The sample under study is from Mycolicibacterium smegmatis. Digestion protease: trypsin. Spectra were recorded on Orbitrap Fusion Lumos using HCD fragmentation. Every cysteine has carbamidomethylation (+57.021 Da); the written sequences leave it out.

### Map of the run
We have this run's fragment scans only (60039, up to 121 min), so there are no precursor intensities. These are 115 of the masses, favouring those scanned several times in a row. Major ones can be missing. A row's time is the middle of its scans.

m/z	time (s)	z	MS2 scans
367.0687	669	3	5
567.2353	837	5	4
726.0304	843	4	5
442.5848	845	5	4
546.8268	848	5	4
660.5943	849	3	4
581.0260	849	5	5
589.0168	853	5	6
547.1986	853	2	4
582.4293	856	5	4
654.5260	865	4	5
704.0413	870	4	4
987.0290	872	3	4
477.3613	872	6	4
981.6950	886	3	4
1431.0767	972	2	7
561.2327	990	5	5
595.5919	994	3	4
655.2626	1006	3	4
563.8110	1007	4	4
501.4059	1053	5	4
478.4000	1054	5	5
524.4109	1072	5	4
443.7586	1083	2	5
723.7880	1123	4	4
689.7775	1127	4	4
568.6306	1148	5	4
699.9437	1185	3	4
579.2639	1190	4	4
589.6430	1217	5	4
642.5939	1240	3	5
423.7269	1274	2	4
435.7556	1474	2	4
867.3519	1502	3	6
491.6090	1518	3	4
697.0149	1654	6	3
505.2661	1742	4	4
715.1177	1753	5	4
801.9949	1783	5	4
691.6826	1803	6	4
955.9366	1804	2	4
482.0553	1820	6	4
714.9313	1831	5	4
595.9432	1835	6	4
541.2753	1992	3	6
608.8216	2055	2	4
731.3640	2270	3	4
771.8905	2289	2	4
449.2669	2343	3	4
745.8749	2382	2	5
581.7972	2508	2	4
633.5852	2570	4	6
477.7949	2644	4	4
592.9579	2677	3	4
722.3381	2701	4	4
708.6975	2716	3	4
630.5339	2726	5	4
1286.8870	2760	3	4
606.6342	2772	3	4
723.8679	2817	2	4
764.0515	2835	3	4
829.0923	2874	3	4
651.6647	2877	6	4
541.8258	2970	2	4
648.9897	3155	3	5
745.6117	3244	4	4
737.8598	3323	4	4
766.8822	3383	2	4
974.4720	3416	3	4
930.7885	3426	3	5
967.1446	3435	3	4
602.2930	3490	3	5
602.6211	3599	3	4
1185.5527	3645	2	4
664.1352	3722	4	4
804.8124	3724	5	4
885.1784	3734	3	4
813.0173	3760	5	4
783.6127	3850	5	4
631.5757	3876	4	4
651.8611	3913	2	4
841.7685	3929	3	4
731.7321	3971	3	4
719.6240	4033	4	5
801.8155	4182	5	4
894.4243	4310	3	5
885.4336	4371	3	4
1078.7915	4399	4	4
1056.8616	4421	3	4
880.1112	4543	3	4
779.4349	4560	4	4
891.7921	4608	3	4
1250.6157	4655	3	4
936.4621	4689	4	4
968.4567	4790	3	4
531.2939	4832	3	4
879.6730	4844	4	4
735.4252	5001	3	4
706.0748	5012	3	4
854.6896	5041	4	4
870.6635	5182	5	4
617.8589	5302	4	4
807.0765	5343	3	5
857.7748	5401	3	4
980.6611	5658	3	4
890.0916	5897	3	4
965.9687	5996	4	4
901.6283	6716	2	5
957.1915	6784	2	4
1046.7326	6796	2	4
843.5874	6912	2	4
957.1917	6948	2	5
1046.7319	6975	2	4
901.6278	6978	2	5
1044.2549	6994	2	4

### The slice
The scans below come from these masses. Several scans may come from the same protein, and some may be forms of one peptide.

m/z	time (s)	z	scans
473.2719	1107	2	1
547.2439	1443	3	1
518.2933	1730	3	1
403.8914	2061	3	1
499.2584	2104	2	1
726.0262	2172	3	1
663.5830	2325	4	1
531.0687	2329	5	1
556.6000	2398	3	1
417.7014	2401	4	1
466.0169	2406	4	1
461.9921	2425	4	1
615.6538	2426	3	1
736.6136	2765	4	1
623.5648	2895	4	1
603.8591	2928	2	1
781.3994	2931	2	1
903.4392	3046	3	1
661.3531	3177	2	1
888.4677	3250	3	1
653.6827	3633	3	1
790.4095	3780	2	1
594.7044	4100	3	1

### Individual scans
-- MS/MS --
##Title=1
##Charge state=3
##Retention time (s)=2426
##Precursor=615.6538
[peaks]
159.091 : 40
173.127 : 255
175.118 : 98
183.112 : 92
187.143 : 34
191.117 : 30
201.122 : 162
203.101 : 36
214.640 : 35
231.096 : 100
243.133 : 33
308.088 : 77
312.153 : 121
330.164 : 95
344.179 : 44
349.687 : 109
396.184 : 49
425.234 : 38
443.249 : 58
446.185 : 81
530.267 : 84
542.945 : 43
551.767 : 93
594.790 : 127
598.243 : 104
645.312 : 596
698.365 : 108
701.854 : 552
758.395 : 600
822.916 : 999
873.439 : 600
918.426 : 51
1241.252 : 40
Annotation: 173.127 (a2); 175.118 (y1); 183.112 (b2-H2O); 201.122 (b2); 203.101 (int TE-CO); 231.096 (int TE); 243.133 (int EL); 312.153 (b3-H2O); 330.164 (b3); 344.179 (int TEL); 349.687 (y5^2); 425.234 (b4-H2O); 443.249 (b4); 530.267 (y8^2); 594.790 (y9^2); 645.312 (y10^2); 698.365 (y5); 701.854 (y11^2); 758.395 (y12^2); 822.916 (y13^2); 873.439 (y14^2)
Matches:
1. VTELITEFVDRHTER - 99%

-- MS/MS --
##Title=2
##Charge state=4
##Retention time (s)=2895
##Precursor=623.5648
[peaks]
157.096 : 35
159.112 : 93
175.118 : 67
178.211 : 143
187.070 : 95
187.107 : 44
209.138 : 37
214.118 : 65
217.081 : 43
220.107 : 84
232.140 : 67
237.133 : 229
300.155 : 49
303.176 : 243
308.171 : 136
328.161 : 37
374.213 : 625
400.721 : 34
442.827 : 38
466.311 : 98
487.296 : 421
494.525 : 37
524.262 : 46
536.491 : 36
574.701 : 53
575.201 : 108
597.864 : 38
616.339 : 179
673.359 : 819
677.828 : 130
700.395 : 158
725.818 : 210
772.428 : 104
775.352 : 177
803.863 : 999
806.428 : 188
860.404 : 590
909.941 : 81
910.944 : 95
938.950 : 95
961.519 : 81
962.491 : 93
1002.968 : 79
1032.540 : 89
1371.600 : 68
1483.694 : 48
Annotation: 157.096 (int VG); 175.118 (y1); 187.070 (int DA); 209.138 (a2); 232.140 (y2); 237.133 (b2); 300.155 (int DAL); 303.176 (y3); 308.171 (b3); 374.213 (y4); 487.296 (y5); 524.262 (b5-H2O); 616.339 (y6); 673.359 (y7); 725.818 (b14^2); 772.428 (y8); 775.352 (b15^2); 803.863 (b16^2); 860.404 (b17^2); 909.941 (b18^2); 1002.968 (b20^2)
Matches:
1. VHAFSNDALGDHDAVGLVGELAAGR - 99%

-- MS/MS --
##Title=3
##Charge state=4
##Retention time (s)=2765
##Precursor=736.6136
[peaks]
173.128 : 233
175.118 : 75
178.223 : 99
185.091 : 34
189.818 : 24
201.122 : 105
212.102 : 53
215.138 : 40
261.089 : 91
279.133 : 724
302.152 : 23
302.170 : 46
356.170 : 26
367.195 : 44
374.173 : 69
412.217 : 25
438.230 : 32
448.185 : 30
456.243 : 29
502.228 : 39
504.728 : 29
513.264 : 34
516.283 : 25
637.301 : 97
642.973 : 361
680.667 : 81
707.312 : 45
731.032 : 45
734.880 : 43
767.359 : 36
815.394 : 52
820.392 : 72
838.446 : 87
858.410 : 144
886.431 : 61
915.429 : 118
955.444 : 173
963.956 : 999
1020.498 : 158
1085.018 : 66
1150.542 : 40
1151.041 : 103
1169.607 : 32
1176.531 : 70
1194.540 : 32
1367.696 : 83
Annotation: 173.128 (a2); 175.118 (y1); 201.122 (b2); 212.102 (int PN); 215.138 (int LT); 261.089 (int ME); 302.152 (int GLM); 302.170 (b3); 374.173 (int LME); 412.217 (int LPNS); 456.243 (b5-H2O); 502.228 (int VICE); 513.264 (b6-H2O); 642.973 (y16^3); 680.667 (y17^3); 707.312 (y5); 734.880 (y12^2); 767.359 (y19^3); 820.392 (y6); 858.410 (y14^2); 886.431 (b9-H2O); 915.429 (y15^2); 955.444 (y16-NH3^2); 963.956 (y16^2); 1020.498 (y17^2); 1085.018 (y18^2); 1150.542 (y19^2); 1151.041 (y19^2 iso1); 1169.607 (y9); 1367.696 (y11)
Matches:
1. SLTTAGLMELPNSCTPTHLVICEKDR - 99%

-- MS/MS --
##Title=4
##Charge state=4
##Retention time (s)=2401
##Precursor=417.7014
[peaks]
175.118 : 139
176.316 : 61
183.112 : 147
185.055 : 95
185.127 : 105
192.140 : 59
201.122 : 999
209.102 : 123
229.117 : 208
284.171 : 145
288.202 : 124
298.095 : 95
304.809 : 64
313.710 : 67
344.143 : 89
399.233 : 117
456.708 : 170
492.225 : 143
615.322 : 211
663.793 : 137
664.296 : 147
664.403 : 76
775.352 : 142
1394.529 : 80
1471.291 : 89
Annotation: 185.127 (int LA); 201.122 (a2); 209.102 (int AH); 229.117 (b2); 284.171 (y2); 298.095 (int HC); 304.809 (y7^3); 344.143 (int IDD); 456.708 (y7^2); 492.225 (y8^2); 615.322 (y5); 663.793 (y11^2); 664.296 (y11^2 iso1); 775.352 (y6)
Matches:
1. DLIDDLAHCPAYHK - 99%

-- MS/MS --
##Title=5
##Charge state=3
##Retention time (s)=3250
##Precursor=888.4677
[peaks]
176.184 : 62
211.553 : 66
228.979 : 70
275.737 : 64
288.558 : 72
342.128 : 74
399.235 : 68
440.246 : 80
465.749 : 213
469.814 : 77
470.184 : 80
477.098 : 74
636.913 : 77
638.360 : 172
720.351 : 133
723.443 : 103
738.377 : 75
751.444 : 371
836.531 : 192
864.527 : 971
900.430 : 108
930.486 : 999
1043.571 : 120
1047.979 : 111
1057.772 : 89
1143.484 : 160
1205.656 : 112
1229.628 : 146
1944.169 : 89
Annotation: 342.128 (int PED); 465.749 (y8^2); 470.184 (int PEDQ); 638.360 (b6); 720.351 (y6); 751.444 (b7); 836.531 (a8); 864.527 (b8); 900.430 (y16^2); 930.486 (y8); 1043.571 (y9); 1205.656 (b11); 1229.628 (y11)
Matches:
1. RGDLPVLLPEDQTGELPITEESVR - 90%

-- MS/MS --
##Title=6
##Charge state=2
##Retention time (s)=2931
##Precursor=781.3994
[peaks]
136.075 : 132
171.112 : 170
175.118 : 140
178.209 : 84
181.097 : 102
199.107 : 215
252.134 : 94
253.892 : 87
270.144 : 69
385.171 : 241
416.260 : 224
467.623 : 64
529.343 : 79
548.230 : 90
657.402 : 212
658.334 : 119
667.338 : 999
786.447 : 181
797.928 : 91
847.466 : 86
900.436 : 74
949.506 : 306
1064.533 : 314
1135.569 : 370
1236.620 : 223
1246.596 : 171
Annotation: 136.075 (Imm-Y); 171.112 (int PT-CO); 175.118 (y1); 181.097 (int PT-H2O); 199.107 (int PT); 252.134 (int PTA-H2O); 270.144 (int PTA); 385.171 (int DPTA); 416.260 (y3); 529.343 (y4); 548.230 (int PTADY); 657.402 (y5); 658.334 (y11-H2O^2); 667.338 (y11^2); 786.447 (y6); 949.506 (y7); 1064.533 (y8); 1135.569 (y9); 1236.620 (y10)
Matches:
1. LDPTADYEQILQR - 99%

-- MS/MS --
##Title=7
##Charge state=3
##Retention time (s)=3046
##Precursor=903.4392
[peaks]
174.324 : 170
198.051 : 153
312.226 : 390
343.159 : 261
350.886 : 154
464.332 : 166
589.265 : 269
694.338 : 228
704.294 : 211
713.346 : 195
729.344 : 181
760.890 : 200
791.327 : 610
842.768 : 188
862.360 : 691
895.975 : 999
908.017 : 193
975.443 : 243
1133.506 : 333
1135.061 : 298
Annotation: 312.226 (b3); 589.265 (y6); 704.294 (y7); 791.327 (y8); 862.360 (y9); 975.443 (y10); 1133.506 (y12)
Matches:
1. VVLVDTTTNDPSYAVSAIASDNEGGGR - 90%

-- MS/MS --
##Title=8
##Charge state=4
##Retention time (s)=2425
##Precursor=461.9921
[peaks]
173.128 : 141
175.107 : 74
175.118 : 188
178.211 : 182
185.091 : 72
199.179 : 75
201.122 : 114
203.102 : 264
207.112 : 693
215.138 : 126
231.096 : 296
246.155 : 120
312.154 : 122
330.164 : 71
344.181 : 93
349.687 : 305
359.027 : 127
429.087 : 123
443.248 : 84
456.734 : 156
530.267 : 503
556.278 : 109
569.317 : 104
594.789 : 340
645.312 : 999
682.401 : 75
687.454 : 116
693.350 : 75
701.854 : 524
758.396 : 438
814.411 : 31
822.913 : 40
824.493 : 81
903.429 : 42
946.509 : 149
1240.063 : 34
Same neutral mass as scan 1, in a different charge state and at about the same time. Recurring here: that scan's y1, y5^2, y8^2, y9^2, y10^2, y11^2, y12^2 and y13^2.
Annotation: 173.128 (a2); 175.118 (y1); 201.122 (b2); 203.102 (int TE-CO); 215.138 (int IT); 231.096 (int TE); 312.154 (b3-H2O); 330.164 (b3); 344.181 (int TEL); 349.687 (y5^2); 443.248 (b4); 456.734 (y7^2); 530.267 (y8^2); 594.789 (y9^2); 645.312 (y10^2); 701.854 (y11^2); 758.396 (y12^2); 814.411 (y13-NH3^2); 822.913 (y13^2)
Matches:
1. VTELITEFVDRHTER - 99%

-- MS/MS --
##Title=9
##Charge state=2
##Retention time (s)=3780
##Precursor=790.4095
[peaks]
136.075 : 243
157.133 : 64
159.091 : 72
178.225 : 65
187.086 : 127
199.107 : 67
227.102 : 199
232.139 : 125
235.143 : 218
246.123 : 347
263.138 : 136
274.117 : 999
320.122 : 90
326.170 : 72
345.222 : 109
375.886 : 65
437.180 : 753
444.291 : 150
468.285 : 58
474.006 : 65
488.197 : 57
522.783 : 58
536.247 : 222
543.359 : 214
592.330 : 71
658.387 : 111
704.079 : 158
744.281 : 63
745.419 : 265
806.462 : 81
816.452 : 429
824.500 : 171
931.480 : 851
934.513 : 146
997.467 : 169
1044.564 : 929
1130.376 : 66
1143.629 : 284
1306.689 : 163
Annotation: 136.075 (Imm-Y); 159.091 (Imm-W); 232.139 (y2); 235.143 (int YV-CO); 246.123 (a2); 263.138 (int YV); 274.117 (b2); 345.222 (y3); 437.180 (b3); 444.291 (y4); 522.783 (y10^2); 536.247 (b4); 543.359 (y5); 658.387 (y6); 745.419 (y7); 816.452 (y8); 931.480 (y9); 1044.564 (y10); 1143.629 (y11); 1306.689 (y12)
Matches:
1. SWYVIDASDVVLGR - 99%

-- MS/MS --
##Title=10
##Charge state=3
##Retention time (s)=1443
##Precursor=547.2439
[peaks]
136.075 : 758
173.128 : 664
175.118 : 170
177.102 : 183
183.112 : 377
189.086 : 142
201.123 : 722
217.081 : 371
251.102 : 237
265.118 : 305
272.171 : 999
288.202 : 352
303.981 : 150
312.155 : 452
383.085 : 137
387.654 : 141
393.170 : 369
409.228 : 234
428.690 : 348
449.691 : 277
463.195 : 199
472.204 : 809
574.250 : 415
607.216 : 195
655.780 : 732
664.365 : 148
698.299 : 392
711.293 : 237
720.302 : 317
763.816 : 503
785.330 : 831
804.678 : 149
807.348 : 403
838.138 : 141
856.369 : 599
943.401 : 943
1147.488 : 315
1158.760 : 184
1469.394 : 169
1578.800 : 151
Annotation: 136.075 (Imm-Y); 173.128 (a2); 175.118 (y1); 183.112 (b2-H2O); 189.086 (int SE-CO); 201.123 (b2); 217.081 (int SE); 272.171 (y2); 312.155 (b3-H2O); 393.170 (y6^2); 409.228 (y3); 428.690 (y7^2); 463.195 (y8-H2O^2); 472.204 (y8^2); 574.250 (y10^2); 655.780 (y11^2); 698.299 (y5); 711.293 (y12-H2O^2); 720.302 (y12^2); 763.816 (y13^2); 785.330 (y6); 856.369 (y7); 943.401 (y8); 1147.488 (y10)
Matches:
1. LSEYGFSASCEHPR - 99%

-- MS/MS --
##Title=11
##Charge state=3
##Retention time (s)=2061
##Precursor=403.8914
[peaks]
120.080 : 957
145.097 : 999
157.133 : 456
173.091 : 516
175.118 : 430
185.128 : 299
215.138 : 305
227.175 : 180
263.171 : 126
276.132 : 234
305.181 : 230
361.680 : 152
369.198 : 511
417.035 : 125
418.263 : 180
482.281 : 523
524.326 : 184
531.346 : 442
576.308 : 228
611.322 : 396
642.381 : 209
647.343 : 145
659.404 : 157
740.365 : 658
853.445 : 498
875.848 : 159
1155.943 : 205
Annotation: 145.097 (a2); 157.133 (int AL-CO); 173.091 (b2); 175.118 (y1); 185.128 (int AL); 227.175 (int LL); 361.680 (y6-H2O^2); 369.198 (y3); 482.281 (y4); 611.322 (y5); 740.365 (y6); 853.445 (y7)
Matches:
1. TAALLEELGHR - 99%

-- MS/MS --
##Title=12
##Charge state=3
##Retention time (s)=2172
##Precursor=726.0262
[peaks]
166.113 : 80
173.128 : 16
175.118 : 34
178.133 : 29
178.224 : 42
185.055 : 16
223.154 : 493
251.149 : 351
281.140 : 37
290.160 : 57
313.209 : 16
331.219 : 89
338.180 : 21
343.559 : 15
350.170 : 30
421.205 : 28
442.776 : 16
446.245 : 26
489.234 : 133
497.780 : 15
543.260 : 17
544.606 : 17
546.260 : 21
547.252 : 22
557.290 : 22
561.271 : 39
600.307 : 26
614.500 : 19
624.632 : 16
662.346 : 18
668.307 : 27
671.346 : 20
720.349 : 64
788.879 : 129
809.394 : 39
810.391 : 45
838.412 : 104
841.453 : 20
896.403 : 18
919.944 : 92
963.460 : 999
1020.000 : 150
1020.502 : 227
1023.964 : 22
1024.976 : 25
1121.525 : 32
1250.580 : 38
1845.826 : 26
Annotation: 166.113 (y2^2); 175.118 (y1); 223.154 (a2); 251.149 (b2); 281.140 (y4^2); 313.209 (y2-H2O); 331.219 (y2); 338.180 (b3); 350.170 (int SYV); 421.205 (int SYVA); 446.245 (y3); 489.234 (y8^2); 543.260 (y4-H2O); 561.271 (y4); 600.307 (b5); 668.307 (y12^2); 671.346 (b6); 720.349 (parent-NH3^3); 788.879 (y15^2); 838.412 (y16^2); 841.453 (b8); 919.944 (y17^2); 963.460 (y18^2); 1020.000 (y19^2); 1020.502 (y19^2 iso1); 1845.826 (b18)
Matches:
1. HISYVAVAATADSLTDDDRR - 99%

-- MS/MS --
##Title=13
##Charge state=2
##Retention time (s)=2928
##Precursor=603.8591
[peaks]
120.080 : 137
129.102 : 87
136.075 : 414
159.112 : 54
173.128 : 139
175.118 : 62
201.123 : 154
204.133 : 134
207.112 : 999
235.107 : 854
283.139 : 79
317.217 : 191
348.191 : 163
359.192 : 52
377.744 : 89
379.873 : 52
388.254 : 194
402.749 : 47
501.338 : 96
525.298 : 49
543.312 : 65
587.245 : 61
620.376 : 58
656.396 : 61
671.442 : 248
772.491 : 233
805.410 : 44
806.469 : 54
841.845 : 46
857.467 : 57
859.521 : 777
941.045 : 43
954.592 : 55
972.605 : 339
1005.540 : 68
Annotation: 129.102 (y1-H2O); 136.075 (Imm-Y); 173.128 (int LS-CO); 201.123 (int LS); 204.133 (y2); 207.112 (a2); 235.107 (b2); 317.217 (y3); 348.191 (b3); 359.192 (int LSTG); 377.744 (y8-H2O^2); 388.254 (y4); 501.338 (y5); 671.442 (y7); 772.491 (y8); 859.521 (y9); 954.592 (y10-H2O); 972.605 (y10)
Matches:
1. AYLSTGLIALGK - 99%

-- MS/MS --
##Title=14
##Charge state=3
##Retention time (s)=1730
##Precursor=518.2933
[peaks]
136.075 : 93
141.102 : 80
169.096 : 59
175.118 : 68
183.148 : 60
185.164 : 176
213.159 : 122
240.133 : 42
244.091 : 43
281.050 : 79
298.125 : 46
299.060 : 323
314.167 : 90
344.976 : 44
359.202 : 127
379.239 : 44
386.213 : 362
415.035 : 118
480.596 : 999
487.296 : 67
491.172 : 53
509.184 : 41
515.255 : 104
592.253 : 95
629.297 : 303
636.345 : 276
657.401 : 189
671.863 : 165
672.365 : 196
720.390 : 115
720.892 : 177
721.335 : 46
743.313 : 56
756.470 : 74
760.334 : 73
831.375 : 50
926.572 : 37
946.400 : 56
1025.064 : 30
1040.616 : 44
Annotation: 175.118 (y1); 183.148 (a2); 240.133 (int PAA); 359.202 (y3); 480.596 (y14^3); 487.296 (y4); 636.345 (y12^2); 657.401 (y6); 671.863 (y13^2); 672.365 (y13^2 iso1); 720.390 (y14^2); 720.892 (y14^2 iso1); 756.470 (y7); 926.572 (y9); 1040.616 (y10)
Matches:
1. IPAACNGLVGLKPSR - 99%
Probably mixed in: IVETYDAMNEGGPR, 3+, precursor 517.91. Ions: 213.159 (b2); 386.213 (y4); 515.255 (y5); 629.297 (y6); 721.335 (b6); 760.334 (y7); 831.375 (y8); 946.400 (y9)

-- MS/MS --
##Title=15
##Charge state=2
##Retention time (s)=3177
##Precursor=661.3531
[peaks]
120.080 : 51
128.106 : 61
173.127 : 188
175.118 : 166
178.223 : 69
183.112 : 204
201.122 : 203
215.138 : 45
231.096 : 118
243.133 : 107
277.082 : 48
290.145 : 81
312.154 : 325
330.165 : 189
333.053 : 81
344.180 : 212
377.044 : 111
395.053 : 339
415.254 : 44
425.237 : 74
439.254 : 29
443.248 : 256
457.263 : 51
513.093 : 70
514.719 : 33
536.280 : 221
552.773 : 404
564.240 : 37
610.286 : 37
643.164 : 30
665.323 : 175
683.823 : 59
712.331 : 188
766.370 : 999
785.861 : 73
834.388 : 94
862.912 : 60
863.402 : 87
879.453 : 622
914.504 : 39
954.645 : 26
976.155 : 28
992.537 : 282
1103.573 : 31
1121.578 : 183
Relative to scan 8, the neutral mass is about 523.25 Da lighter. Shared peaks include that scan's b2, b3, b4 and y1.
Annotation: 120.080 (Imm-F); 173.127 (a2); 175.118 (y1); 183.112 (b2-H2O); 201.122 (b2); 215.138 (int IT); 231.096 (int TE); 243.133 (int EL); 290.145 (y2); 312.154 (b3-H2O); 330.165 (b3); 344.180 (int TEL); 415.254 (a4); 425.237 (b4-H2O); 443.248 (b4); 457.263 (int TELI); 536.280 (y4); 665.323 (y5); 766.370 (y6); 879.453 (y7); 992.537 (y8); 1103.573 (y9-H2O); 1121.578 (y9)
Matches:
1. VTELITEFVDR - 99%

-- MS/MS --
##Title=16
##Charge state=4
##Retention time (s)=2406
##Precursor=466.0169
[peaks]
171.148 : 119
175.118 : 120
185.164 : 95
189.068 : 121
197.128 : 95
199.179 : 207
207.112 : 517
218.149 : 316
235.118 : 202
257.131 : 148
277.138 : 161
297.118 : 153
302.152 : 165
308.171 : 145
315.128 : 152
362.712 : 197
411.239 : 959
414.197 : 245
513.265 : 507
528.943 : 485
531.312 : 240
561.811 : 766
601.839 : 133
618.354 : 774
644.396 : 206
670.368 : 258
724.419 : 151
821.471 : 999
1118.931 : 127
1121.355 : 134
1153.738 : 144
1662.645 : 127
Annotation: 171.148 (a2); 175.118 (y1); 189.068 (int GM); 235.118 (int PH); 297.118 (int ENA-H2O); 302.152 (int IGM); 315.128 (int ENA); 362.712 (y6^2); 411.239 (y7^2); 414.197 (int VENA); 513.265 (b5); 561.811 (y10^2); 618.354 (y11^2); 724.419 (y6); 821.471 (y7)
Matches:
1. VVENAIIGMLPHNKLGR - 90%

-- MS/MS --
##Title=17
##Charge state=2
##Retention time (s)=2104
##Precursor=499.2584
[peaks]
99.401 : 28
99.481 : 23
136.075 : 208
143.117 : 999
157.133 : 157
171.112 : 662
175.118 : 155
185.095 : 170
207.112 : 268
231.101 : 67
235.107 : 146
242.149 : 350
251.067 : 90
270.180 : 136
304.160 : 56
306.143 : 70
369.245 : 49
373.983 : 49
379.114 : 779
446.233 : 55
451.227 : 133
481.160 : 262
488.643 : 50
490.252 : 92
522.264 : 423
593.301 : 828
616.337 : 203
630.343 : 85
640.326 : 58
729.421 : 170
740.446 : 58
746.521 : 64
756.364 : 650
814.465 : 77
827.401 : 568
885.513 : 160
Annotation: 136.075 (Imm-Y); 143.117 (a2); 171.112 (b2); 175.118 (y1); 207.112 (int AY-CO); 235.107 (int AY); 242.149 (b3); 304.160 (y2); 306.143 (int AYA); 451.227 (y3); 490.252 (parent-H2O^2); 522.264 (y4); 593.301 (y5); 756.364 (y6); 827.401 (y7)
Matches:
1. GLAYAAFER - 99%

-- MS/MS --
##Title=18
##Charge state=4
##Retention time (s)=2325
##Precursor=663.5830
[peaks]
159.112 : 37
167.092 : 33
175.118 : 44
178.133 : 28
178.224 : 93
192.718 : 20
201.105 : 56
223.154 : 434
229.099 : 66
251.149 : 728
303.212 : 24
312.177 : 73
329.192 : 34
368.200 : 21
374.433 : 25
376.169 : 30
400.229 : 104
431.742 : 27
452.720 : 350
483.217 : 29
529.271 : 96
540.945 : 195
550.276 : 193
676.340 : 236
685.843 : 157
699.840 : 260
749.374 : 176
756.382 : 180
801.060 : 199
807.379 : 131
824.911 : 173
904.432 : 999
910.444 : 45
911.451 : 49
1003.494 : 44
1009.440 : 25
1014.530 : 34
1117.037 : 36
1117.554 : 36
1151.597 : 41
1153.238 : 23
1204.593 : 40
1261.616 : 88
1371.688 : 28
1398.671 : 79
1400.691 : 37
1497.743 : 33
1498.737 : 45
Annotation: 175.118 (y1); 201.105 (int PM-CO); 223.154 (a2); 229.099 (int PM); 251.149 (b2); 329.192 (y3); 376.169 (int PMF); 400.229 (y4); 452.720 (y8^2); 483.217 (int PANAE); 529.271 (y5); 550.276 (b16^3); 676.340 (y6); 756.382 (b15^2); 801.060 (y23^3); 807.379 (y7); 824.911 (b16^2); 904.432 (y8); 910.444 (y17^2); 1003.494 (y9); 1117.037 (y21^2)
Matches:
1. HLPANAEVTHLDGVGHVPMFEAPGR - 99%

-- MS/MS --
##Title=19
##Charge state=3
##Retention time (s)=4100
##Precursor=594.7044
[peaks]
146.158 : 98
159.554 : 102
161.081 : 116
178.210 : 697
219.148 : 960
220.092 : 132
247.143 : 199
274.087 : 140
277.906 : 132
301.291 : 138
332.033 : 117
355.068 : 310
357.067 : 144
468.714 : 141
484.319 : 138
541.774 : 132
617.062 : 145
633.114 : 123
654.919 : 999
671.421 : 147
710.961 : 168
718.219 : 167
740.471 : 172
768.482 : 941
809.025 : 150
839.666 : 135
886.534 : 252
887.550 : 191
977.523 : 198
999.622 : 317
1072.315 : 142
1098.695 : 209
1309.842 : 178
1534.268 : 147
Annotation: 219.148 (a2); 247.143 (b2); 654.919 (y12^2); 740.471 (b15^2); 768.482 (y15^2); 809.025 (y16-H2O^2); 886.534 (y8); 999.622 (y9); 1098.695 (y10); 1309.842 (b13)
Matches:
1. FVGGLPIVLATKLLGQR - 90%

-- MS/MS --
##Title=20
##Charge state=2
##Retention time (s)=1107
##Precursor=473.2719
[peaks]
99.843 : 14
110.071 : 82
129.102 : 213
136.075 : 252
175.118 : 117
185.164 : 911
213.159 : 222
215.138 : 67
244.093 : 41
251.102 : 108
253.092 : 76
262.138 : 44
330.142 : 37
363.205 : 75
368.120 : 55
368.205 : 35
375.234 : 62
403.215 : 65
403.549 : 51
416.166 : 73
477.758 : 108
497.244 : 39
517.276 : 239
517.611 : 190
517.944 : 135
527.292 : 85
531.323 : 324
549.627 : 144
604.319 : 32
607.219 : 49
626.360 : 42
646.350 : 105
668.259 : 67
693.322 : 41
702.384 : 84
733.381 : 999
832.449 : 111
Annotation: 175.118 (y1); 185.164 (a2); 213.159 (b2); 375.234 (y3); 531.323 (y5); 646.350 (y6); 733.381 (y7); 832.449 (y8)
Matches:
1. IVSDGVVTR - 99%

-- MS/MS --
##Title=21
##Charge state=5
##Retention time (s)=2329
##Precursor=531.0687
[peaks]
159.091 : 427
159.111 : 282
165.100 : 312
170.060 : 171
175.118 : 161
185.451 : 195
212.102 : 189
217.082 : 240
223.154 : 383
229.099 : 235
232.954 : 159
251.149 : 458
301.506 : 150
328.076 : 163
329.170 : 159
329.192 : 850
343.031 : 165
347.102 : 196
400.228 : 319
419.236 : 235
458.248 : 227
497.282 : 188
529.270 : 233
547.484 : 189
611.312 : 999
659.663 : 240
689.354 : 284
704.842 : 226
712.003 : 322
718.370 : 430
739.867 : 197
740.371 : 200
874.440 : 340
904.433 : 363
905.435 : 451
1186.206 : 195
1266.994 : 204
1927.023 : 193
The same neutral mass as scan 18, at another charge and at about the same time. Recurring here: that scan's b2, y1, y3, y4, y5 and y8.
Annotation: 165.100 (y3^2); 175.118 (y1); 223.154 (a2); 251.149 (b2); 329.192 (y3); 400.228 (y4); 419.236 (b4); 529.270 (y5); 874.440 (b17^2); 904.433 (y8)
Matches:
1. HLPANAEVTHLDGVGHVPMFEAPGR - 90%

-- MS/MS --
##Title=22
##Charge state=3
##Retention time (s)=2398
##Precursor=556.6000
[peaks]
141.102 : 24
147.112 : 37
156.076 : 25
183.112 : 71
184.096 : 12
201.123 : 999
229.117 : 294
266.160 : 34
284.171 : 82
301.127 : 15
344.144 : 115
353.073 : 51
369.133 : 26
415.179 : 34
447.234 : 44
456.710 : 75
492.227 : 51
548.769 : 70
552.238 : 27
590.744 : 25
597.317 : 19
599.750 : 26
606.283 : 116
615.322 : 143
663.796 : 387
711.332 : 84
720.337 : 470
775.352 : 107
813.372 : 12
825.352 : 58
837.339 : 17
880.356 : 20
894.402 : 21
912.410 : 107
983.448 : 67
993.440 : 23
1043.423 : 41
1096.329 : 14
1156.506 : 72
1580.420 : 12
Same neutral mass as scan 4, at another charge and at about the same time. Shared peaks include that scan's b2, y2, y5, y6, y7^2, y8^2 and y11^2.
Annotation: 147.112 (y1); 201.123 (a2); 229.117 (b2); 266.160 (y2-H2O); 284.171 (y2); 301.127 (int YH); 344.144 (int IDD); 369.133 (int AHC); 415.179 (int DDLA); 447.234 (y3); 456.710 (y7^2); 492.227 (y8^2); 548.769 (y9^2); 606.283 (y10^2); 615.322 (y5); 663.796 (y11^2); 711.332 (y12-H2O^2); 720.337 (y12^2); 775.352 (y6); 912.410 (y7); 983.448 (y8)
Matches:
1. DLIDDLAHCPAYHK - 99%

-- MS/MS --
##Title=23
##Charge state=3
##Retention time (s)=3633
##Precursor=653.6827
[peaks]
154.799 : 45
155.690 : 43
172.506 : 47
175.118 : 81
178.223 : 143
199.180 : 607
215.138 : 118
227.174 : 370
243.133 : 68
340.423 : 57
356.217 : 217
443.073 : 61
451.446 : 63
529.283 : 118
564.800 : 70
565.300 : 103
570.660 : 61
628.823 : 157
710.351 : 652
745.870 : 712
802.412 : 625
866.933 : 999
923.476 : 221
Annotation: 175.118 (y1); 199.180 (a2); 215.138 (int LE-CO); 227.174 (b2); 243.133 (int LE); 356.217 (b3); 529.283 (y4); 628.823 (y10^2); 710.351 (y11^2); 745.870 (y12^2); 802.412 (y13^2); 866.933 (y14^2); 923.476 (y15^2)
Matches:
1. LLELAYELEEARPWAR - 99%

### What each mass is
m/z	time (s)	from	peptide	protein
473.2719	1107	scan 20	IVSDGVVTR	amiC
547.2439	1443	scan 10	LSEYGFSASCEHPR	amiC
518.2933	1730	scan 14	IPAACNGLVGLKPSR	amiC
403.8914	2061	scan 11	TAALLEELGHR	amiC
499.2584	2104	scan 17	GLAYAAFER	amiC
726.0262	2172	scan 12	HISYVAVAATADSLTDDDRR	Hydrolase, alpha/beta fold family protein, putative (A0QSZ4)
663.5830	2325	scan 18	HLPANAEVTHLDGVGHVPMFEAPGR	Hydrolase, alpha/beta fold family protein, putative (A0QSZ4)
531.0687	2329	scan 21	HLPANAEVTHLDGVGHVPMFEAPGR	Hydrolase, alpha/beta fold family protein, putative (A0QSZ4)
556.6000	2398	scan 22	DLIDDLAHCPAYHK	Hydrolase, alpha/beta fold family protein, putative (A0QSZ4)
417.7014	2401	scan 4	DLIDDLAHCPAYHK	Hydrolase, alpha/beta fold family protein, putative (A0QSZ4)
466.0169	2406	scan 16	VVENAIIGMLPHNKLGR	rplM
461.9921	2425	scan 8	VTELITEFVDRHTER	Hydrolase, alpha/beta fold family protein, putative (A0QSZ4)
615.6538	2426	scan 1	VTELITEFVDRHTER	Hydrolase, alpha/beta fold family protein, putative (A0QSZ4)
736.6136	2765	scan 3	SLTTAGLMELPNSCTPTHLVICEKDR	Hydrolase, alpha/beta fold family protein, putative (A0QSZ4)
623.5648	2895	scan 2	VHAFSNDALGDHDAVGLVGELAAGR	amiC
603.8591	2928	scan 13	AYLSTGLIALGK	amiC
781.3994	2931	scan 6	LDPTADYEQILQR	amiC
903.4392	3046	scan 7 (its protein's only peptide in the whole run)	VVLVDTTTNDPSYAVSAIASDNEGGGR	Ribose ABC transporter, periplasmic binding protein (A0QS72) (rests on one peptide)
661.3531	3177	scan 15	VTELITEFVDR	Hydrolase, alpha/beta fold family protein, putative (A0QSZ4)
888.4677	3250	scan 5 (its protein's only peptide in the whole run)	RGDLPVLLPEDQTGELPITEESVR	Lipoprotein peptidase LpqM (I7GED1) (rests on one peptide)
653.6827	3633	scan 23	LLELAYELEEARPWAR	amiC
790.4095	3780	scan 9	SWYVIDASDVVLGR	rplM
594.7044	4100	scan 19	FVGGLPIVLATKLLGQR	Hydrolase, alpha/beta fold family protein, putative (A0QSZ4)

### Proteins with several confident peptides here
- Scans 1, 3, 4, 8, 12, 15, 18, 19, 21 and 22: 7 peptides of Hydrolase, alpha/beta fold family protein, putative (MSMEG_1655, A0QSZ4). These scans cover residues 133-149, 158-191, 196-221 and 235-274 of its 279 residues.
- Scans 2, 6, 10, 11, 13, 14, 17, 20 and 23: 9 peptides of amidase (amiC, I7FBP3). These scans cover residues 2-26, 49-57, 111-122, 125-138, 182-196, 212-220, 279-289, 390-402 and 448-463 of its 486 residues.
- Scans 9 and 16: 2 peptides of Large ribosomal subunit protein uL13 (rplM, A0QSP8). These scans cover residues 14-27 and 100-116 of its 147 residues.